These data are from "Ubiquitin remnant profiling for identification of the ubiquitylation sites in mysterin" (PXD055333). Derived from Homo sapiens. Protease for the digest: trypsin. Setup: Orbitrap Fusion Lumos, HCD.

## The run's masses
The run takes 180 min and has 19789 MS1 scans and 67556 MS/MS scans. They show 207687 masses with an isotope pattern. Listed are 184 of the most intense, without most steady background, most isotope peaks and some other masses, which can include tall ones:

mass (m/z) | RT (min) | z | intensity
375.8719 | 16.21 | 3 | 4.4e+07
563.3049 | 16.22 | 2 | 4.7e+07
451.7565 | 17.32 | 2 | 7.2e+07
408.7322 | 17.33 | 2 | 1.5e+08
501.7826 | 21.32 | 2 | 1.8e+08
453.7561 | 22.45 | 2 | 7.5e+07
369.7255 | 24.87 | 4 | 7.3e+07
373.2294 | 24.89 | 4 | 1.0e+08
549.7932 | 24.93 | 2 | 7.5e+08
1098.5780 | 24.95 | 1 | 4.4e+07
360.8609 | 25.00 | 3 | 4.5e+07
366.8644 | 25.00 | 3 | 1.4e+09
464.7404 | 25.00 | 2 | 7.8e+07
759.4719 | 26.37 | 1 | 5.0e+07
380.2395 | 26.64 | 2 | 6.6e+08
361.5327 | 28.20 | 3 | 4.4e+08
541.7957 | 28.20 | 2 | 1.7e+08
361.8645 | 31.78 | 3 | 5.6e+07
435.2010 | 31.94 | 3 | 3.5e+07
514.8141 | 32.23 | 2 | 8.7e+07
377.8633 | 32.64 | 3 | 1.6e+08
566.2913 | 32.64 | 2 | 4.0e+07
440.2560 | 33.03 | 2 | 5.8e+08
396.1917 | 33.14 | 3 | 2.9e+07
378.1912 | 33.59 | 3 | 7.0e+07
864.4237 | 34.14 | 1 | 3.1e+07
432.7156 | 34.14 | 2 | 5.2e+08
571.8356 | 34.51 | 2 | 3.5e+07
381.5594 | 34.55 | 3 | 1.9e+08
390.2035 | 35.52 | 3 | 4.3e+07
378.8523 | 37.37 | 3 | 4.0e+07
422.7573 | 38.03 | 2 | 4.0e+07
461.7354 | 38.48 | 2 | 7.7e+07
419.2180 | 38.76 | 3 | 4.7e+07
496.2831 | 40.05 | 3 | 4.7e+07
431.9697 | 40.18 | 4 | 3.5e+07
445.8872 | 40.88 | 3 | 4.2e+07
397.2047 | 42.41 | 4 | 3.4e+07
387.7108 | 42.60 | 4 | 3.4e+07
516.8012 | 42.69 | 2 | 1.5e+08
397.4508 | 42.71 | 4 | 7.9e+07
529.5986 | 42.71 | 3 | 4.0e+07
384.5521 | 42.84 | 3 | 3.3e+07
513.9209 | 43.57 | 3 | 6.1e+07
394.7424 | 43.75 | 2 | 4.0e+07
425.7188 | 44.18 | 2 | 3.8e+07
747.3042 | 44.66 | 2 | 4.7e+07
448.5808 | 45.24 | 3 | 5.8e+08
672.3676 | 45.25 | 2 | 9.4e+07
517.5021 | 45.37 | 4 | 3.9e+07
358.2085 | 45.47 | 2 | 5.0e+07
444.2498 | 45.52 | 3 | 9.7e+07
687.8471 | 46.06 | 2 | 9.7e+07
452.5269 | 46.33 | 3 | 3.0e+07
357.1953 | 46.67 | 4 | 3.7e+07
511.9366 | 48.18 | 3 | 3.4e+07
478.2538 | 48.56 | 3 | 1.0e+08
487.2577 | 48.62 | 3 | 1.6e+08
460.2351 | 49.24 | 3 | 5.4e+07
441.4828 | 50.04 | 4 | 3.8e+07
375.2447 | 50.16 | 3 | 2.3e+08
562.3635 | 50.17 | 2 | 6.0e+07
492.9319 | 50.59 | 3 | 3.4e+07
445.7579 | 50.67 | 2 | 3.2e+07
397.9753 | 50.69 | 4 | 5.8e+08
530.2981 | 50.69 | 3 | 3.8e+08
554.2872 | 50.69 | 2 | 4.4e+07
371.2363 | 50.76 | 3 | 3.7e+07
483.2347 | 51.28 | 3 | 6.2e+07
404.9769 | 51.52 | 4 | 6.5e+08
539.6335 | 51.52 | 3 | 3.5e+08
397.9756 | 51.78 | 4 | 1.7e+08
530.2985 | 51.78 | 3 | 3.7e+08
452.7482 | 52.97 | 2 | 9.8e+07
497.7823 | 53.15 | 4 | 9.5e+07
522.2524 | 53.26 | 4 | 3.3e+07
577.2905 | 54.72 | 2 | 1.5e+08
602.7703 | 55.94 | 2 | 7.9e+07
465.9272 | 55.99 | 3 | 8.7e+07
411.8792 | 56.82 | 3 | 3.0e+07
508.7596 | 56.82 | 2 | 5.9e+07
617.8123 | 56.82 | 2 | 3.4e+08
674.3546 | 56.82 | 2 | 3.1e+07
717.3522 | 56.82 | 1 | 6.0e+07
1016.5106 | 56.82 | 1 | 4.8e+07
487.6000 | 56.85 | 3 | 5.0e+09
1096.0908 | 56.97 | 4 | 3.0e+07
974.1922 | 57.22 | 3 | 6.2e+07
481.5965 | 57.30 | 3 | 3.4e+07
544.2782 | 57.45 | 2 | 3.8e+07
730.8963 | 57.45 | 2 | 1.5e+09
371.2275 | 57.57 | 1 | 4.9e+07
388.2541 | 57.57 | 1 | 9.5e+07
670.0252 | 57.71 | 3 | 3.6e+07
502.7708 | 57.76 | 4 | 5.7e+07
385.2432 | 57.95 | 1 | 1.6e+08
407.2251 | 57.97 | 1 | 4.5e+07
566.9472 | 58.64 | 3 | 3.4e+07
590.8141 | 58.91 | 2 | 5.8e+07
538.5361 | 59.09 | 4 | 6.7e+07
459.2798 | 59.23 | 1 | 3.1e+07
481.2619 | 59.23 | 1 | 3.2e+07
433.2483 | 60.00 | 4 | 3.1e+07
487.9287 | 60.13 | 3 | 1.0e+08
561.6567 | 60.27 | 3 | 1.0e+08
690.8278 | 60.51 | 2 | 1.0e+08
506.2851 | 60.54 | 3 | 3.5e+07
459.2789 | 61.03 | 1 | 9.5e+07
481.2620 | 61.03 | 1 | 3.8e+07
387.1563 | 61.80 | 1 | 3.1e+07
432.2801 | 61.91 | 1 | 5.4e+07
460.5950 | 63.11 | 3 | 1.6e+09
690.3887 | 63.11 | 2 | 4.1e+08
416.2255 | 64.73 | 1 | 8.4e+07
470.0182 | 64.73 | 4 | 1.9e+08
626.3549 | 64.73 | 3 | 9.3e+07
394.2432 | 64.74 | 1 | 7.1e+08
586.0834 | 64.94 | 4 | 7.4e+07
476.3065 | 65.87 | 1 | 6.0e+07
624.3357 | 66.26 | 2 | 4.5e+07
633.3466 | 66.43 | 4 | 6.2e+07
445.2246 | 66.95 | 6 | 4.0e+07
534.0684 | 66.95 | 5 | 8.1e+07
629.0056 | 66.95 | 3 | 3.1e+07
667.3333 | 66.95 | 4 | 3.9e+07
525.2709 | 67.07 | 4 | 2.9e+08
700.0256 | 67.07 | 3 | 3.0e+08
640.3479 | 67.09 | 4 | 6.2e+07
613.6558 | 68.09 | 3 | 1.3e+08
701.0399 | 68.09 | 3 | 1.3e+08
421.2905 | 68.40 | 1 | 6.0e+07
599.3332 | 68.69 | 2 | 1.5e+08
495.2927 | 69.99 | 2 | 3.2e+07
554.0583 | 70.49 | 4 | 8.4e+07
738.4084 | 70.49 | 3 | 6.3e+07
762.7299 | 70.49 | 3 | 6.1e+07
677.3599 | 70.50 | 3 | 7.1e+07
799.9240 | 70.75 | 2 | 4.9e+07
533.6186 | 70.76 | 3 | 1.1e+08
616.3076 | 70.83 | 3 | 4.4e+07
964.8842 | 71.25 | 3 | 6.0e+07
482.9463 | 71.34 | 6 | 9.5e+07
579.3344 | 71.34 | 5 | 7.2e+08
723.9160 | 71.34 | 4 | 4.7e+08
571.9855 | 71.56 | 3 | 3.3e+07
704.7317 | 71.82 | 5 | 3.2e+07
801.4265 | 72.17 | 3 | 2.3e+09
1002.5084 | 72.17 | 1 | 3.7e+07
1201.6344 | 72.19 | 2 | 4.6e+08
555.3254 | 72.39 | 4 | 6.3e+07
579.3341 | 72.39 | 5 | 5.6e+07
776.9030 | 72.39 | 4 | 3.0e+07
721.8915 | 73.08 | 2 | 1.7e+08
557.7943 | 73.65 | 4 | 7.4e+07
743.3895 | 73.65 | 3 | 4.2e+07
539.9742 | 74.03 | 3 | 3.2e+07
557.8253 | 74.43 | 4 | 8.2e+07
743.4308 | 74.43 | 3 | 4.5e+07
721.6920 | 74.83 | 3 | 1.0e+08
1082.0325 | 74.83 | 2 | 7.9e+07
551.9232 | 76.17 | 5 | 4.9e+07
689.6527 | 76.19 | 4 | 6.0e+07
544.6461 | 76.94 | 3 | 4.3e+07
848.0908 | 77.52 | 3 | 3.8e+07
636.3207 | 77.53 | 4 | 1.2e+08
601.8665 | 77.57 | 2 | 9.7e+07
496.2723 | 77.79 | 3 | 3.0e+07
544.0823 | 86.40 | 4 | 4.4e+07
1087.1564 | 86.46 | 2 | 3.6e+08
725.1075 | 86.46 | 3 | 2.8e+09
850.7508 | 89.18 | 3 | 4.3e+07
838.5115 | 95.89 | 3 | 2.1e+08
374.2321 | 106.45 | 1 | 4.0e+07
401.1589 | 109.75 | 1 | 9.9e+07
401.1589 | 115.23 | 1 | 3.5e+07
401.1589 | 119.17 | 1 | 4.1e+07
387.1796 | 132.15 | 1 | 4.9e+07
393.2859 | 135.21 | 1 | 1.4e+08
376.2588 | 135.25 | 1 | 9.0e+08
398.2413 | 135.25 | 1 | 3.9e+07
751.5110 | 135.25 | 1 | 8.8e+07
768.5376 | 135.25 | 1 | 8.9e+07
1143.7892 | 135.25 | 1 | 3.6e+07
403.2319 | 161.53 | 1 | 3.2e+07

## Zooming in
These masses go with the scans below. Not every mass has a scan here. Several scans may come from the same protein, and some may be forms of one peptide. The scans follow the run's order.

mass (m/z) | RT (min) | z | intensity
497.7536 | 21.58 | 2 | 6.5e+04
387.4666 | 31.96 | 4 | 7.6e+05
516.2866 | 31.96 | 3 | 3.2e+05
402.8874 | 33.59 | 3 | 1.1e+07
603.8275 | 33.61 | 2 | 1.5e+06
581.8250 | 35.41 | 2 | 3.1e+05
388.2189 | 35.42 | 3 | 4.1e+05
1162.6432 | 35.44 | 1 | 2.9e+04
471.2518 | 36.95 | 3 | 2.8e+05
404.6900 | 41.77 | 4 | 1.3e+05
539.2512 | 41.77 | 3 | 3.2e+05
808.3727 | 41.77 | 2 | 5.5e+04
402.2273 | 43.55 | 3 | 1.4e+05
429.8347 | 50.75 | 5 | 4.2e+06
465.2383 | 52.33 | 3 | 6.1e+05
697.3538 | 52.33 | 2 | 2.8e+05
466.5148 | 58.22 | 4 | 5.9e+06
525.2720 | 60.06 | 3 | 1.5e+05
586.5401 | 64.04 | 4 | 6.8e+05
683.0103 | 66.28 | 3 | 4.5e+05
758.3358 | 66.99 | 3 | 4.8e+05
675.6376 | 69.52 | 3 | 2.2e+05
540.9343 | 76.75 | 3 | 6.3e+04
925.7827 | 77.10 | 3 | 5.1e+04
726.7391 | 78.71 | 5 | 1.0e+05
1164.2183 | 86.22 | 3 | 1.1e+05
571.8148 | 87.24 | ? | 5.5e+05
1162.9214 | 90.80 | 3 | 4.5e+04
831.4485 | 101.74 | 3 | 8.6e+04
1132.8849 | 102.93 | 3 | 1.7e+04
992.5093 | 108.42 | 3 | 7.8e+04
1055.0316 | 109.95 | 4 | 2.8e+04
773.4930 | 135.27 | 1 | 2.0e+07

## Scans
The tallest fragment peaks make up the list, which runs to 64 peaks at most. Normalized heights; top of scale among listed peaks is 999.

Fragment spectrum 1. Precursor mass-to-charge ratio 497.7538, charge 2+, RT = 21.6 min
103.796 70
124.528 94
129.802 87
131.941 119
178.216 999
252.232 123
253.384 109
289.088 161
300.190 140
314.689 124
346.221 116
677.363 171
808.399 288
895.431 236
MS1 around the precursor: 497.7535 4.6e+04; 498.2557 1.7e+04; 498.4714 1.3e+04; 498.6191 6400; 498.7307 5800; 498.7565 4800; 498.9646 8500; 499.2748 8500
First choice: VSMSK[GG]NSK - 75%; VSMSKNSK[GG] - 15%
The site of the modification is ambiguous.
Fragments explained for the first candidate:
103.796 70 none
124.528 94 none
129.802 87 none
131.941 119 none
178.216 999 none
252.232 123 none
253.384 109 none
289.088 161 none
300.190 140 none
314.689 124 none
346.221 116 none
677.363 171 y5
808.399 288 y6
895.431 236 y7

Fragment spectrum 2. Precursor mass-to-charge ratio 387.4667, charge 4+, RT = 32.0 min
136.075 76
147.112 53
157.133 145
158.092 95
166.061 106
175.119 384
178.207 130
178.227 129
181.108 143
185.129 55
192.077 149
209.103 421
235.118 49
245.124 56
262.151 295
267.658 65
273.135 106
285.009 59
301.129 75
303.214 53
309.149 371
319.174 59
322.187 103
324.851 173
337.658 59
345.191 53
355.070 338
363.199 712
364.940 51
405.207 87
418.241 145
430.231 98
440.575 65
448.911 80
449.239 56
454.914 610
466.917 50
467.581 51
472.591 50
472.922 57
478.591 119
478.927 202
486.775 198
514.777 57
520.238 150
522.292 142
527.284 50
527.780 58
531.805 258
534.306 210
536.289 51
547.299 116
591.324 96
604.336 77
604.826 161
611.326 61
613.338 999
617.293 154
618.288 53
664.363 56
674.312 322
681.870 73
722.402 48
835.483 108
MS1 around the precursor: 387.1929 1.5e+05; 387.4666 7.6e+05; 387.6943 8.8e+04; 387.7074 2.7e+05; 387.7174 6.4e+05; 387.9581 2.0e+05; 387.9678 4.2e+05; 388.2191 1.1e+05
First choice: LAHYNKRSTITSR - 99%
Peaks accounted for:
136.075 76 imm(Y)
147.112 53 none
157.133 145 a2
158.092 95 y1-NH3
166.061 106 none
175.119 384 y1
178.207 130 none
178.227 129 none
181.108 143 AH-CO internal
185.129 55 b2
192.077 149 none
209.103 421 AH internal
235.118 49 none
245.124 56 y2-NH3
262.151 295 y2
267.658 65 none
273.135 106 HY-CO internal
285.009 59 none
301.129 75 HY internal
303.214 53 none
309.149 371 none
319.174 59 none
322.187 103 b3
324.851 173 none
337.658 59 none
345.191 53 y3-H2O
355.070 338 none
363.199 712 y3
364.940 51 none
405.207 87 none
418.241 145 none
430.231 98 none
440.575 65 none
448.911 80 none
449.239 56 none
454.914 610 y11 3+
466.917 50 none
467.581 51 none
472.591 50 none
472.922 57 none
478.591 119 y12 3+
478.927 202 y12 3+ isotope
486.775 198 none
514.777 57 none
520.238 150 none
522.292 142 none
527.284 50 b9-H2O 2+
527.780 58 b9-NH3 2+
531.805 258 y9 2+
534.306 210 none
536.289 51 b9 2+
547.299 116 none
591.324 96 none
604.336 77 y10-H2O 2+
604.826 161 y10-NH3 2+
611.326 61 none
613.338 999 y10 2+
617.293 154 none
618.288 53 none
664.363 56 y6
674.312 322 none
681.870 73 y11 2+
722.402 48 none
835.483 108 none

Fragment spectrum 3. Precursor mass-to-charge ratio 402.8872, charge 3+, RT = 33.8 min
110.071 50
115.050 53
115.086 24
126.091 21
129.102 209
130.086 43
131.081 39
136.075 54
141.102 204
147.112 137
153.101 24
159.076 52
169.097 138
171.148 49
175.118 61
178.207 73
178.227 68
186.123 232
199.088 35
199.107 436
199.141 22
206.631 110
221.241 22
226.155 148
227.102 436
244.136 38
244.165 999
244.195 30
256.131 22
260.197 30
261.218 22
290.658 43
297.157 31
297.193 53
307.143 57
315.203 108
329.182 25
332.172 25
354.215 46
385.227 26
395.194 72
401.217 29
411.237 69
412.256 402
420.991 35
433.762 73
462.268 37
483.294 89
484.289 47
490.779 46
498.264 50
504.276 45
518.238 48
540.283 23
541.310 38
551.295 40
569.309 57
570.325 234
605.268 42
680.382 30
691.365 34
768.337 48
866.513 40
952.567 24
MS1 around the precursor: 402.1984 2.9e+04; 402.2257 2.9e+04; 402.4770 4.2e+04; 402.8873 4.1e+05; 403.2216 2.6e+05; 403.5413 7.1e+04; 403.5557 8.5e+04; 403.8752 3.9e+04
First choice: PEPAK[GG]SAPAPK - 99%
Peaks accounted for:
110.071 50 none
115.050 53 none
115.086 24 none
126.091 21 none
129.102 209 y1-H2O
130.086 43 y1-NH3
131.081 39 SA-CO internal
136.075 54 none
141.102 204 PA-CO internal
147.112 137 y1
153.101 24 none
159.076 52 SA internal
169.097 138 PA internal
171.148 49 none
175.118 61 none
178.207 73 none
178.227 68 none
186.123 232 none
199.088 35 none
199.107 436 a2
199.141 22 none
206.631 110 y4 2+
221.241 22 none
226.155 148 y2-H2O
227.102 436 b2
244.136 38 none
244.165 999 y2
244.195 30 none
256.131 22 SAP internal
260.197 30 none
261.218 22 none
290.658 43 none
297.157 31 none
297.193 53 y3-H2O
307.143 57 none
315.203 108 y3
329.182 25 none
332.172 25 none
354.215 46 none
385.227 26 none
395.194 72 b4
401.217 29 AK[GG]S internal
411.237 69 PAK[GG] internal
412.256 402 y4
420.991 35 none
433.762 73 none
462.268 37 none
483.294 89 y5
484.289 47 none
490.779 46 y9 2+
498.264 50 PAK[GG]S internal
504.276 45 none
518.238 48 none
540.283 23 none
541.310 38 none
551.295 40 none
569.309 57 PAK[GG]SA internal
570.325 234 y6
605.268 42 none
680.382 30 none
691.365 34 none
768.337 48 none
866.513 40 none
952.567 24 none

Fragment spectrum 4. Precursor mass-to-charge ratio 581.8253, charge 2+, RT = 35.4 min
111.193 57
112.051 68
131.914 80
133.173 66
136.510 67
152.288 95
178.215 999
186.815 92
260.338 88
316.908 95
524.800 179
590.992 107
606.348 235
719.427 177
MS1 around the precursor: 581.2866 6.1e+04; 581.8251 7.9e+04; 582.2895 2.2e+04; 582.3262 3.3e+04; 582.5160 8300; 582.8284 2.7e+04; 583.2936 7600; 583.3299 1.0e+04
First choice: NSK[GG]LLSTSAK - 90%
Peaks accounted for:
111.193 57 none
112.051 68 none
131.914 80 none
133.173 66 none
136.510 67 none
152.288 95 none
178.215 999 none
186.815 92 none
260.338 88 none
316.908 95 none
524.800 179 y9 2+
590.992 107 none
606.348 235 y6
719.427 177 y7

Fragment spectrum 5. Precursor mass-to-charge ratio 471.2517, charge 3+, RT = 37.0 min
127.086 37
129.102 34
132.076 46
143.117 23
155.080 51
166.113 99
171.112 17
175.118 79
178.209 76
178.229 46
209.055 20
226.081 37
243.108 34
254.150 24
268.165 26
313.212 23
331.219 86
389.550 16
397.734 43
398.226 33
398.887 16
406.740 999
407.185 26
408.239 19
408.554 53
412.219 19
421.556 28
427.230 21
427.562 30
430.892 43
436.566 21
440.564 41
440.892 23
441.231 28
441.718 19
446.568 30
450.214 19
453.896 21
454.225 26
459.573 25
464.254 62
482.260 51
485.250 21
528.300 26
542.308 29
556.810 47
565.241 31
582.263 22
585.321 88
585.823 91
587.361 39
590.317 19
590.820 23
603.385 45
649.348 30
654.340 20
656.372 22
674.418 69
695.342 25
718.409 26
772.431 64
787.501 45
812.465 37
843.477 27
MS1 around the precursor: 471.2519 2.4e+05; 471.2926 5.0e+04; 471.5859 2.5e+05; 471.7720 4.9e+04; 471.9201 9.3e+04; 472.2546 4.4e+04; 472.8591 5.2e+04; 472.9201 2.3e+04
First choice: NDRDVRLAEPAR - 65%
Peaks accounted for:
127.086 37 none
129.102 34 none
132.076 46 none
143.117 23 none
155.080 51 none
166.113 99 none
171.112 17 none
175.118 79 y1
178.209 76 none
178.229 46 none
209.055 20 none
226.081 37 none
243.108 34 none
254.150 24 none
268.165 26 none
313.212 23 none
331.219 86 none
389.550 16 none
397.734 43 y7-H2O 2+
398.226 33 y7-NH3 2+
398.887 16 none
406.740 999 y7 2+
407.185 26 none
408.239 19 none
408.554 53 none
412.219 19 none
421.556 28 none
427.230 21 none
427.562 30 none
430.892 43 none
436.566 21 none
440.564 41 none
440.892 23 none
441.231 28 none
441.718 19 none
446.568 30 none
450.214 19 none
453.896 21 none
454.225 26 none
459.573 25 none
464.254 62 none
482.260 51 none
485.250 21 none
528.300 26 none
542.308 29 none
556.810 47 none
565.241 31 none
582.263 22 b5-H2O
585.321 88 none
585.823 91 none
587.361 39 none
590.317 19 none
590.820 23 none
603.385 45 none
649.348 30 y11 2+
654.340 20 none
656.372 22 y6
674.418 69 none
695.342 25 none
718.409 26 none
772.431 64 none
787.501 45 none
812.465 37 y7
843.477 27 none

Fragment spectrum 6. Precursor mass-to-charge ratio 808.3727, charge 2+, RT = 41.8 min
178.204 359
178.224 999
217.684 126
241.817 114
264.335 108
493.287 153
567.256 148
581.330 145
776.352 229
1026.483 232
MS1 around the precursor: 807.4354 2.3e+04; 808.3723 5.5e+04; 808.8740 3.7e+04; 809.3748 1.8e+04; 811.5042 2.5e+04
First choice: SMEK[GG]HIEEDEVR - 60%
Peaks accounted for:
178.204 359 none
178.224 999 none
217.684 126 none
241.817 114 none
264.335 108 none
493.287 153 none
567.256 148 none
581.330 145 none
776.352 229 y6
1026.483 232 y8

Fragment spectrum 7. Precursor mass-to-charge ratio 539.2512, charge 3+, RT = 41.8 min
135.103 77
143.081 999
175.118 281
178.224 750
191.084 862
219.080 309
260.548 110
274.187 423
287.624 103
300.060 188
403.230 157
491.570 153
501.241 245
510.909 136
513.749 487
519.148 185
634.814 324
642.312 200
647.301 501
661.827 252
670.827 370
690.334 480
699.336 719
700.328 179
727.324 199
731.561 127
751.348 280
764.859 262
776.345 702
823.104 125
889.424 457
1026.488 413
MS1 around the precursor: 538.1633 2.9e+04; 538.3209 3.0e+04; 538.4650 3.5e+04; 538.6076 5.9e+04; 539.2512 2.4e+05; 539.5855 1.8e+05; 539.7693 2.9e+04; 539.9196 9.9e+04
First choice: SMEK[GG]HIEEDEVR - 99%
Peaks accounted for:
135.103 77 none
143.081 999 none
175.118 281 y1
178.224 750 none
191.084 862 a2
219.080 309 b2
260.548 110 none
274.187 423 y2
287.624 103 none
300.060 188 none
403.230 157 y3
491.570 153 none
501.241 245 none
510.909 136 none
513.749 487 y8 2+
519.148 185 none
634.814 324 y9 2+
642.312 200 none
647.301 501 y5
661.827 252 none
670.827 370 none
690.334 480 y10-H2O 2+
699.336 719 y10 2+
700.328 179 none
727.324 199 b5
731.561 127 none
751.348 280 none
764.859 262 y11 2+
776.345 702 y6
823.104 125 none
889.424 457 y7
1026.488 413 y8

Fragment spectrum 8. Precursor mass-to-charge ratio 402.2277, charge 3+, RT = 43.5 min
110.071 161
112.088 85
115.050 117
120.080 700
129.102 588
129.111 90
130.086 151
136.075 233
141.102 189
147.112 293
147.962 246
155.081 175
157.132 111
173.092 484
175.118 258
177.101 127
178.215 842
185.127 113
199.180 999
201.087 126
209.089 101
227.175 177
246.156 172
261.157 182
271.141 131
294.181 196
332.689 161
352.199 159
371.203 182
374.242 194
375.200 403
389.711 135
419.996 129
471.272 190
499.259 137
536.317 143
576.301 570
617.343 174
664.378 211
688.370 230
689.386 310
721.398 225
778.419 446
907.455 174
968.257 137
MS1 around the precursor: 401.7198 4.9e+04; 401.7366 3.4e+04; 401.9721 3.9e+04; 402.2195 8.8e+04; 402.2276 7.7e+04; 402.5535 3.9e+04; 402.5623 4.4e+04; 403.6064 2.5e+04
First choice: ILAEGGGAK[GG]FK - 99%
Peaks accounted for:
110.071 161 none
112.088 85 none
115.050 117 none
120.080 700 imm(F)
129.102 588 y1-H2O
129.111 90 none
130.086 151 y1-NH3
136.075 233 none
141.102 189 none
147.112 293 y1
147.962 246 none
155.081 175 none
157.132 111 none
173.092 484 none
175.118 258 none
177.101 127 none
178.215 842 none
185.127 113 none
199.180 999 a2
201.087 126 none
209.089 101 none
227.175 177 b2
246.156 172 none
261.157 182 none
271.141 131 none
294.181 196 y2
332.689 161 y5 2+
352.199 159 none
371.203 182 GAK[GG] internal
374.242 194 none
375.200 403 none
389.711 135 y7 2+
419.996 129 none
471.272 190 none
499.259 137 none
536.317 143 y3
576.301 570 none
617.343 174 none
664.378 211 y5
688.370 230 none
689.386 310 none
721.398 225 y6
778.419 446 y7
907.455 174 y8
968.257 137 none

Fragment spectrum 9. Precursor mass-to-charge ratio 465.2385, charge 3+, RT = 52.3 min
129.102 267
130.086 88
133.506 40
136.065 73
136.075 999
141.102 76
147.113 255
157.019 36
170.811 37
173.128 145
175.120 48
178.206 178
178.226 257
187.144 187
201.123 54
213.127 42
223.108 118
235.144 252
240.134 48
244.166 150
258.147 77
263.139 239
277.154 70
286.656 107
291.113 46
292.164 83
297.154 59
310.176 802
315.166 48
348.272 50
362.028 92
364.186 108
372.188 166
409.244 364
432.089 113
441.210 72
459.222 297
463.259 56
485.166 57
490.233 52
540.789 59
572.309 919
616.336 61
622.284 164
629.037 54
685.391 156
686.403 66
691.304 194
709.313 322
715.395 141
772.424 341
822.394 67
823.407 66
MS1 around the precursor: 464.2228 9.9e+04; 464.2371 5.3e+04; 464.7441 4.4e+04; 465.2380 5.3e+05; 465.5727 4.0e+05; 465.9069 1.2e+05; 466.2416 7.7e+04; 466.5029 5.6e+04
First choice: K[GG]ESYSIYVYK - 99%
Peaks accounted for:
129.102 267 y1-H2O
130.086 88 y1-NH3
133.506 40 none
136.065 73 none
136.075 999 imm(Y)
141.102 76 none
147.113 255 y1
157.019 36 none
170.811 37 none
173.128 145 SI-CO internal
175.120 48 none
178.206 178 none
178.226 257 none
187.144 187 none
201.123 54 SI internal
213.127 42 none
223.108 118 none
235.144 252 YV-CO internal
240.134 48 none
244.166 150 none
258.147 77 none
263.139 239 YV internal
277.154 70 IY internal
286.656 107 y4 2+
291.113 46 none
292.164 83 y2-H2O
297.154 59 none
310.176 802 y2
315.166 48 none
348.272 50 none
362.028 92 none
364.186 108 YSI internal
372.188 166 b2
409.244 364 y3
432.089 113 none
441.210 72 b3-H2O
459.222 297 b3
463.259 56 none
485.166 57 none
490.233 52 none
540.789 59 none
572.309 919 y4
616.336 61 none
622.284 164 b4
629.037 54 none
685.391 156 y5
686.403 66 none
691.304 194 b5-H2O
709.313 322 b5
715.395 141 none
772.424 341 y6
822.394 67 b6
823.407 66 none

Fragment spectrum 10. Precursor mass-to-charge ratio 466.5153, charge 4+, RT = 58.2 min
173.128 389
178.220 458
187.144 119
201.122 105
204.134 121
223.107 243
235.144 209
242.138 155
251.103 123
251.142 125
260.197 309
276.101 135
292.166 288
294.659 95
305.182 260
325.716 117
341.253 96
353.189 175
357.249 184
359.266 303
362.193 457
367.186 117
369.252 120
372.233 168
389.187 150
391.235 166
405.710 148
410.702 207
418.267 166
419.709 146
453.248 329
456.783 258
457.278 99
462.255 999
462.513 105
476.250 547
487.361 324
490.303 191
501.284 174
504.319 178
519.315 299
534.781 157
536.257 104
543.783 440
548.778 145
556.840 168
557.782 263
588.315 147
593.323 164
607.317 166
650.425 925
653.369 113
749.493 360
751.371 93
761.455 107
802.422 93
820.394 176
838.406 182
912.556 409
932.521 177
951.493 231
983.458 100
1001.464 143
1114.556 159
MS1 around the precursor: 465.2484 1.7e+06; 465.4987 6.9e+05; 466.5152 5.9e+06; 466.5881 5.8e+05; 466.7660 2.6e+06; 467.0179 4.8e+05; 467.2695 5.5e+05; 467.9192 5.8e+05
First choice: SRKESYSIYVYKVLK - 99%
Peaks accounted for:
173.128 389 SI-CO internal
178.220 458 none
187.144 119 none
201.122 105 SI internal
204.134 121 none
223.107 243 SY-CO internal
235.144 209 none
242.138 155 b4-H2O 2+
251.103 123 SY internal
251.142 125 b4 2+
260.197 309 y2
276.101 135 none
292.166 288 YK internal
294.659 95 b5 2+
305.182 260 none
325.716 117 y5 2+
341.253 96 y3-H2O
353.189 175 none
357.249 184 none
359.266 303 y3
362.193 457 none
367.186 117 b6-H2O 2+
369.252 120 none
372.233 168 b3
389.187 150 none
391.235 166 VYK internal
405.710 148 none
410.702 207 b7-H2O 2+
418.267 166 none
419.709 146 b7 2+
453.248 329 none
456.783 258 y7 2+
457.278 99 none
462.255 999 p-NH3 4+
462.513 105 none
476.250 547 b8 2+
487.361 324 y4
490.303 191 VYKV internal
501.284 174 b4
504.319 178 YKVL internal
519.315 299 none
534.781 157 none
536.257 104 none
543.783 440 none
548.778 145 b9-H2O 2+
556.840 168 y9 2+
557.782 263 b9 2+
588.315 147 b5
593.323 164 none
607.317 166 b10 2+
650.425 925 y5
653.369 113 none
749.493 360 y6
751.371 93 b6
761.455 107 none
802.422 93 b13 2+
820.394 176 b7-H2O
838.406 182 b7
912.556 409 y7
932.521 177 none
951.493 231 b8
983.458 100 none
1001.464 143 none
1114.556 159 b9

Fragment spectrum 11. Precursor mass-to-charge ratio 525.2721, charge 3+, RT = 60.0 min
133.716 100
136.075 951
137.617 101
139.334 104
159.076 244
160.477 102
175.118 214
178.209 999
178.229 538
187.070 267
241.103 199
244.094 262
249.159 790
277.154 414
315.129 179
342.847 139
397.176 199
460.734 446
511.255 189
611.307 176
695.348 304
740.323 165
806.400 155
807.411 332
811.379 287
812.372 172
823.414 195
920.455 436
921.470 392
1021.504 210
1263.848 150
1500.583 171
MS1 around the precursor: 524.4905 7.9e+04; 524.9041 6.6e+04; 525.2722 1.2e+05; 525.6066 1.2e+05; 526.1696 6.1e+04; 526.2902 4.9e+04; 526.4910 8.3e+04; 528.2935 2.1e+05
First choice: YLYLTPQDYK[GG]R - 99%
Peaks accounted for:
133.716 100 none
136.075 951 imm(Y)
137.617 101 none
139.334 104 none
159.076 244 none
160.477 102 none
175.118 214 y1
178.209 999 none
178.229 538 none
187.070 267 none
241.103 199 none
244.094 262 QD internal
249.159 790 a2
277.154 414 b2
315.129 179 none
342.847 139 none
397.176 199 none
460.734 446 y6 2+
511.255 189 y7 2+
611.307 176 none
695.348 304 y4
740.323 165 none
806.400 155 none
807.411 332 none
811.379 287 none
812.372 172 none
823.414 195 none
920.455 436 y6
921.470 392 none
1021.504 210 y7
1263.848 150 none
1500.583 171 none

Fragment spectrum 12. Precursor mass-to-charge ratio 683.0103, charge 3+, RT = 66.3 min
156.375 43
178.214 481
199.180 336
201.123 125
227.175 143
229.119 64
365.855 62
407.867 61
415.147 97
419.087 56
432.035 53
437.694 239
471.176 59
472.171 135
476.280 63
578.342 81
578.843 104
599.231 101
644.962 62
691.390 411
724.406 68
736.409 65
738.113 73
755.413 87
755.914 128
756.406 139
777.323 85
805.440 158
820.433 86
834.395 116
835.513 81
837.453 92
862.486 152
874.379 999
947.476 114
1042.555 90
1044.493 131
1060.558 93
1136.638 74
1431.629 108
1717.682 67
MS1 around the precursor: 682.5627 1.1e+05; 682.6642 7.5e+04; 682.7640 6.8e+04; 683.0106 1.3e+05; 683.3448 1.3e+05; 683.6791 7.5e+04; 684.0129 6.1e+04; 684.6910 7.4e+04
First choice: IIFK[GG]AMGQGLPDEEQEK - 90%
Peaks accounted for:
156.375 43 none
178.214 481 none
199.180 336 a2
201.123 125 none
227.175 143 b2
229.119 64 none
365.855 62 none
407.867 61 none
415.147 97 none
419.087 56 none
432.035 53 none
437.694 239 y7 2+
471.176 59 none
472.171 135 none
476.280 63 none
578.342 81 none
578.843 104 none
599.231 101 PDEEQ internal
644.962 62 none
691.390 411 none
724.406 68 none
736.409 65 none
738.113 73 none
755.413 87 none
755.914 128 none
756.406 139 none
777.323 85 y6
805.440 158 none
820.433 86 none
834.395 116 none
835.513 81 none
837.453 92 none
862.486 152 none
874.379 999 y7
947.476 114 none
1042.555 90 b9-H2O
1044.493 131 y9
1060.558 93 b9
1136.638 74 none
1431.629 108 y13
1717.682 67 none

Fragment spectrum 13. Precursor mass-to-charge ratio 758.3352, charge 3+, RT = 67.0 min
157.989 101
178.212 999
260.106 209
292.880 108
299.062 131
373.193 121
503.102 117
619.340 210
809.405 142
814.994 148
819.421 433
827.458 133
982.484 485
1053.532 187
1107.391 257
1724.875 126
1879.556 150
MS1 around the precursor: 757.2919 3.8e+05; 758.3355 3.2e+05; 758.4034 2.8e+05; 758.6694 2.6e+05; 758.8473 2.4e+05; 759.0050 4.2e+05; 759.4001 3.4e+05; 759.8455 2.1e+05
First choice: MQMLEDEDDLAYAETEK[GG]K - 85%
Peaks accounted for:
157.989 101 none
178.212 999 none
260.106 209 b2
292.880 108 none
299.062 131 none
373.193 121 QML internal
503.102 117 none
619.340 210 y4
809.405 142 none
814.994 148 none
819.421 433 y6
827.458 133 none
982.484 485 y7
1053.532 187 none
1107.391 257 b9
1724.875 126 none
1879.556 150 none

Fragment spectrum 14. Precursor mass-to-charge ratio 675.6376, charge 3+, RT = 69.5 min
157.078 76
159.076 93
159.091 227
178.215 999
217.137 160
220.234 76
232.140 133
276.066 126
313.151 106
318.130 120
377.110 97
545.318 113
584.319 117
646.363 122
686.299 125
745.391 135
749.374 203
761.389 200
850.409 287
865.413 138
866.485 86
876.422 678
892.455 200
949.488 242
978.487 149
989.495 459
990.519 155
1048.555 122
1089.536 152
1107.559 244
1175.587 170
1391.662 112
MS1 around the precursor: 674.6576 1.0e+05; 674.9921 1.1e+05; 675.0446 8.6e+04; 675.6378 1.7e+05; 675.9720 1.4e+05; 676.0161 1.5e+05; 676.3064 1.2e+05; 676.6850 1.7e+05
First choice: SAC[Carbamidomethyl]DTVDTWLDDTAK[GG]GR - 99%
Peaks accounted for:
157.078 76 none
159.076 93 b2
159.091 227 imm(W)
178.215 999 none
217.137 160 none
220.234 76 none
232.140 133 y2
276.066 126 none
313.151 106 none
318.130 120 none
377.110 97 C[Carbamidomethyl]DT internal
545.318 113 y4
584.319 117 none
646.363 122 y5
686.299 125 none
745.391 135 none
749.374 203 none
761.389 200 y6
850.409 287 none
865.413 138 none
866.485 86 none
876.422 678 y7
892.455 200 none
949.488 242 none
978.487 149 none
989.495 459 y8
990.519 155 none
1048.555 122 none
1089.536 152 none
1107.559 244 none
1175.587 170 y9
1391.662 112 y11

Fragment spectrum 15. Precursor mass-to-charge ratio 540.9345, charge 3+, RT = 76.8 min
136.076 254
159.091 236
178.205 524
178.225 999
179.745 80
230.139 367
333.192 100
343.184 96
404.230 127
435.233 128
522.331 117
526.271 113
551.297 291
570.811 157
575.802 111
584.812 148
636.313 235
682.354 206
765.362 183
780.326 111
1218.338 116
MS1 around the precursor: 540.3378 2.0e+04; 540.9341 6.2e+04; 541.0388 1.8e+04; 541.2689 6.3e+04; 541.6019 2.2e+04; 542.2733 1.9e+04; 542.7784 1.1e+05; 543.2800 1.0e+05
First choice: YK[GG]LYQEMFAWK - 90%
Peaks accounted for:
136.076 254 imm(Y)
159.091 236 imm(W)
178.205 524 none
178.225 999 none
179.745 80 none
230.139 367 none
333.192 100 y2
343.184 96 none
404.230 127 y3
435.233 128 none
522.331 117 none
526.271 113 none
551.297 291 y4
570.811 157 none
575.802 111 none
584.812 148 none
636.313 235 none
682.354 206 b4
765.362 183 none
780.326 111 none
1218.338 116 none

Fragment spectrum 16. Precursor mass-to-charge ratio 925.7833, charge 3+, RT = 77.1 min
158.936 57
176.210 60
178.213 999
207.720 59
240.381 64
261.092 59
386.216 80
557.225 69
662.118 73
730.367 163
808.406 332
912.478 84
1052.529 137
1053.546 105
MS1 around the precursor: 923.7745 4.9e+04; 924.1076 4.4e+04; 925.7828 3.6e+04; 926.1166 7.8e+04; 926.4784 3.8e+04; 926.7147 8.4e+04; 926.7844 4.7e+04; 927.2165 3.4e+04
First choice: QLK[GG]DNTC[Carbamidomethyl]VVEFQFMLPTSHPNR - 60%
Peaks accounted for:
158.936 57 none
176.210 60 none
178.213 999 none
207.720 59 none
240.381 64 none
261.092 59 none
386.216 80 y3
557.225 69 none
662.118 73 none
730.367 163 none
808.406 332 y7
912.478 84 none
1052.529 137 y9
1053.546 105 none

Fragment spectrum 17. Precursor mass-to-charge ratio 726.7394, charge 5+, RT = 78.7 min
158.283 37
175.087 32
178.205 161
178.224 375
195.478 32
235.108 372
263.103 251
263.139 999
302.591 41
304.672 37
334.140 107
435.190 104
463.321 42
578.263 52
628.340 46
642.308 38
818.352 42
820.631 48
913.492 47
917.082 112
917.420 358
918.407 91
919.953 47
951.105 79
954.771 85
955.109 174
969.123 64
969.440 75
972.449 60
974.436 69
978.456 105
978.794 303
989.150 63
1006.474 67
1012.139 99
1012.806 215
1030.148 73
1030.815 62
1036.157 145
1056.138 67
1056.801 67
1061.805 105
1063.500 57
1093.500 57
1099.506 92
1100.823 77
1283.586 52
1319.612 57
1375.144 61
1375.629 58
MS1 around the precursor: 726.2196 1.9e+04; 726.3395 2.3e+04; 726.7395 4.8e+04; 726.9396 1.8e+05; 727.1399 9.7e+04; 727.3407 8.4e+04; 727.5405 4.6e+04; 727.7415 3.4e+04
First choice: no confident match

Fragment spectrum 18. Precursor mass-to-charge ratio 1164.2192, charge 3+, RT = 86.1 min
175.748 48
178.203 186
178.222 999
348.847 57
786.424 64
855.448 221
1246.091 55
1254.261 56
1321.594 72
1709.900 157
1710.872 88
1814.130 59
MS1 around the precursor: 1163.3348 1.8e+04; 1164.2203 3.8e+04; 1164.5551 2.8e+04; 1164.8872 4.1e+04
First choice: VEMGTSSQNDVDMSWIPQETLNQINK[GG]ASPR via the M+1 peak - 60%
Peaks accounted for:
175.748 48 none
178.203 186 none
178.222 999 none
348.847 57 none
786.424 64 y6
855.448 221 y14 2+
1246.091 55 none
1254.261 56 none
1321.594 72 none
1709.900 157 y14
1710.872 88 none
1814.130 59 none

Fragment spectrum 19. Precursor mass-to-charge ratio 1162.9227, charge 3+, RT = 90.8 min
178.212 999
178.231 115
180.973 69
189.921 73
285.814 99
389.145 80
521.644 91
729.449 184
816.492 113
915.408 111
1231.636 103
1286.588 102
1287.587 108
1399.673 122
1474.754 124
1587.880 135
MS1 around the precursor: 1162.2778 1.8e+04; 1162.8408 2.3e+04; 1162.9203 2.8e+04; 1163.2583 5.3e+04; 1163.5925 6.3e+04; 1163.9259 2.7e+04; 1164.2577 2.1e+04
First choice: IYHC[Carbamidomethyl]NINSQGVIC[Carbamidomethyl]LDILK[GG]DNWSPALTISK - 60%
Peaks accounted for:
178.212 999 none
178.231 115 none
180.973 69 none
189.921 73 none
285.814 99 none
389.145 80 C[Carbamidomethyl]LD internal
521.644 91 none
729.449 184 y7
816.492 113 y8
915.408 111 b7
1231.636 103 y11
1286.588 102 b11
1287.587 108 b11 isotope
1399.673 122 b12
1474.754 124 none
1587.880 135 none

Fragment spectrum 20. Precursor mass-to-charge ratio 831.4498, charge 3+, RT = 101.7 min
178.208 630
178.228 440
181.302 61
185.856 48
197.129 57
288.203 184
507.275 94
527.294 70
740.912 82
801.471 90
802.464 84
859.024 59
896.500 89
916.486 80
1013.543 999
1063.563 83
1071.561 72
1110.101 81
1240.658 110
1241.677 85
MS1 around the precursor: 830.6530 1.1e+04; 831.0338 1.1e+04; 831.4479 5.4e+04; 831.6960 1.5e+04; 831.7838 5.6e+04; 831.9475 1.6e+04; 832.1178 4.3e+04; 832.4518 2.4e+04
First choice: VPLK[GG]C[Carbamidomethyl]LAQEVNIPDWIVDLR - 90%
Peaks accounted for:
178.208 630 none
178.228 440 none
181.302 61 none
185.856 48 none
197.129 57 b2
288.203 184 y2
507.275 94 y8 2+
527.294 70 none
740.912 82 none
801.471 90 y6
802.464 84 none
859.024 59 none
896.500 89 b7
916.486 80 y7
1013.543 999 y8
1063.563 83 none
1071.561 72 none
1110.101 81 none
1240.658 110 y10
1241.677 85 none

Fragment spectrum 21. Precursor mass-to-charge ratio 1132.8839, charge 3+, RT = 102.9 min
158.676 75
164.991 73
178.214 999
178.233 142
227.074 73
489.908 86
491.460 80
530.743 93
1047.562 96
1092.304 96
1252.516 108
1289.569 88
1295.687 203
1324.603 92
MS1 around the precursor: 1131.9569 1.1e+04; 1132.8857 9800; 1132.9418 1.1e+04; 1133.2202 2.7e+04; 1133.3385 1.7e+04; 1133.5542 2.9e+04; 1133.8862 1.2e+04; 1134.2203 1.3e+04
First choice: K[GG]TTDEELEEMLESGNPAIFTSGIIDSQISK - 60%
Peaks accounted for:
158.676 75 none
164.991 73 none
178.214 999 none
178.233 142 none
227.074 73 none
489.908 86 none
491.460 80 none
530.743 93 b8 2+
1047.562 96 y10
1092.304 96 none
1252.516 108 none
1289.569 88 none
1295.687 203 y12
1324.603 92 none

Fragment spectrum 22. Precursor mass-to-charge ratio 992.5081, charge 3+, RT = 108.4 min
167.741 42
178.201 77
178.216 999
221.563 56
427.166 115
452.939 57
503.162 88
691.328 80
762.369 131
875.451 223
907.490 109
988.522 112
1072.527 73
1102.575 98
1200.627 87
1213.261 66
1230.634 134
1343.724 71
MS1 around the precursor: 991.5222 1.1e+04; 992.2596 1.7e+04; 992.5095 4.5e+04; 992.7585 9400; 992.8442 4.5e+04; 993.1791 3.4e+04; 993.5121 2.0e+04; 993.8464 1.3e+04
First choice: DK[GG]LLC[Carbamidomethyl]SQLQVADFLQNILAQEDTAK - 90%
Peaks accounted for:
167.741 42 none
178.201 77 none
178.216 999 none
221.563 56 none
427.166 115 none
452.939 57 none
503.162 88 none
691.328 80 y6
762.369 131 y7
875.451 223 y8
907.490 109 none
988.522 112 y9
1072.527 73 none
1102.575 98 y10
1200.627 87 b9
1213.261 66 none
1230.634 134 y11
1343.724 71 y12

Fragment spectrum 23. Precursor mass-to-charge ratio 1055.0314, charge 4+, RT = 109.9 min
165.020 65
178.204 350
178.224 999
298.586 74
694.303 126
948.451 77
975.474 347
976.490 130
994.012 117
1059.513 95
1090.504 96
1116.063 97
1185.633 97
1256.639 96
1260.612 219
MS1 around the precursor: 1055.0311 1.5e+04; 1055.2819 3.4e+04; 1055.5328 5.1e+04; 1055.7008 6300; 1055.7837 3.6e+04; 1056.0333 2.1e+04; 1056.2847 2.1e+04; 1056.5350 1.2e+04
First choice: DKLLC[Carbamidomethyl]SQLQVADFLQNILAQEDTAK[GG]GLDPLASEDTSR - 55%; DK[GG]LLC[Carbamidomethyl]SQLQVADFLQNILAQEDTAKGLDPLASEDTSR - 5%
The site of the modification is ambiguous.
Fragments explained for the first candidate:
165.020 65 none
178.204 350 none
178.224 999 none
298.586 74 none
694.303 126 y6
948.451 77 none
975.474 347 y9
976.490 130 none
994.012 117 b17 2+
1059.513 95 y19 2+
1090.504 96 y10
1116.063 97 none
1185.633 97 b10
1256.639 96 none
1260.612 219 y12

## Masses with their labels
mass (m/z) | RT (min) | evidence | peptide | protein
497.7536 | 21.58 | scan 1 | VSMSK[GG]NSK (site uncertain) | UBE2E1
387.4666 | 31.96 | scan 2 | LAHYNKRSTITSR | H2BC11 (or a close relative)
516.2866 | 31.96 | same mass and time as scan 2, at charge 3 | LAHYNKRSTITSR | H2BC11 (or a close relative)
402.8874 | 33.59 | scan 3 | PEPAK[GG]SAPAPK | H2BC11 (or a close relative)
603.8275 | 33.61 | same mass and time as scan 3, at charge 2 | PEPAK[GG]SAPAPK | H2BC11 (or a close relative)
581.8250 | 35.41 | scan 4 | NSK[GG]LLSTSAK | UBE2E1
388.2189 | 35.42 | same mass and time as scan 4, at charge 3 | NSK[GG]LLSTSAK | UBE2E1
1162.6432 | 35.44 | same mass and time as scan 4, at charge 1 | NSK[GG]LLSTSAK | UBE2E1
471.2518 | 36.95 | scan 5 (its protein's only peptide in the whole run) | NDRDVRLAEPAR (uncertain) | HMCN1, if the peptide is right (rests on one peptide)
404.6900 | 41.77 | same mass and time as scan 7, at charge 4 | SMEK[GG]HIEEDEVR | STX3
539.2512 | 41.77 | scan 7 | SMEK[GG]HIEEDEVR | STX3
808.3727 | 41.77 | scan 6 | SMEK[GG]HIEEDEVR (uncertain) | STX3, if the peptide is right
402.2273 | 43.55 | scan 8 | ILAEGGGAK[GG]FK | TUFM
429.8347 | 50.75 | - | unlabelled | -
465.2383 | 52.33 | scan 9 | K[GG]ESYSIYVYK | H2BC11 (or a close relative)
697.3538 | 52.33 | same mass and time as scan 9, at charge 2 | K[GG]ESYSIYVYK | H2BC11 (or a close relative)
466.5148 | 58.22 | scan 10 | SRKESYSIYVYKVLK | H2BC11 (or a close relative)
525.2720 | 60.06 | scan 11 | YLYLTPQDYK[GG]R | ACACA
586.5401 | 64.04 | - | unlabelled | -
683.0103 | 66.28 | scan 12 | IIFK[GG]AMGQGLPDEEQEK | LAS1L
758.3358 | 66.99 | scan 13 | MQMLEDEDDLAYAETEK[GG]K | DYNC1H1
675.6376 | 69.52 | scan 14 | SAC[Carbamidomethyl]DTVDTWLDDTAK[GG]GR | DYNC1H1
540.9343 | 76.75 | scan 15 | YK[GG]LYQEMFAWK | DYNC1H1
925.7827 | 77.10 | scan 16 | QLK[GG]DNTC[Carbamidomethyl]VVEFQFMLPTSHPNR (uncertain) | ACACA, if the peptide is right
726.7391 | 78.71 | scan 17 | unlabelled | -
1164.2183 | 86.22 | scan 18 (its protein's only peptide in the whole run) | VEMGTSSQNDVDMSWIPQETLNQINK[GG]ASPR via the M+1 peak (uncertain) | SSR1, if the peptide is right (rests on one peptide)
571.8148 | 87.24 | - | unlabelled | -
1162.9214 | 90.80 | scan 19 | IYHC[Carbamidomethyl]NINSQGVIC[Carbamidomethyl]LDILK[GG]DNWSPALTISK (uncertain) | UBE2E1 (or a close relative), if the peptide is right
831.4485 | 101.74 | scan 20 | VPLK[GG]C[Carbamidomethyl]LAQEVNIPDWIVDLR | LAS1L
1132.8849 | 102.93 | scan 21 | K[GG]TTDEELEEMLESGNPAIFTSGIIDSQISK (uncertain) | STX3, if the peptide is right
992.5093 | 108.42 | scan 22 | DK[GG]LLC[Carbamidomethyl]SQLQVADFLQNILAQEDTAK | ZWINT
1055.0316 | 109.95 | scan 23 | DKLLC[Carbamidomethyl]SQLQVADFLQNILAQEDTAK[GG]GLDPLASEDTSR (uncertain) | ZWINT, if the peptide is right
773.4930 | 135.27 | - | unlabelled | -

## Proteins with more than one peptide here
- Scans 1 and 4: 2 peptides of Ubiquitin-conjugating enzyme E2 E1 (UBE2E1, P51965). These scans cover residues 36-50 of its 193 residues. Scan 19 may belong here too.
- Scans 2, 3, 9 and 10: 4 peptides of Histone H2B type 1-J (H2BC11, P06899). These scans cover residues 2-12, 33-47 and 81-93 of its 126 residues. Each could also come from a close relative.
- Scans 12 and 20: 2 peptides of Ribosomal biogenesis protein LAS1L (LAS1L, Q9Y4W2). These scans cover residues 136-155 and 483-499 of its 734 residues.
- Scans 13, 14 and 15: 3 peptides of Cytoplasmic dynein 1 heavy chain 1 (DYNC1H1, Q14204). These scans cover residues 980-990, 4214-4230 and 4346-4363 of its 4646 residues.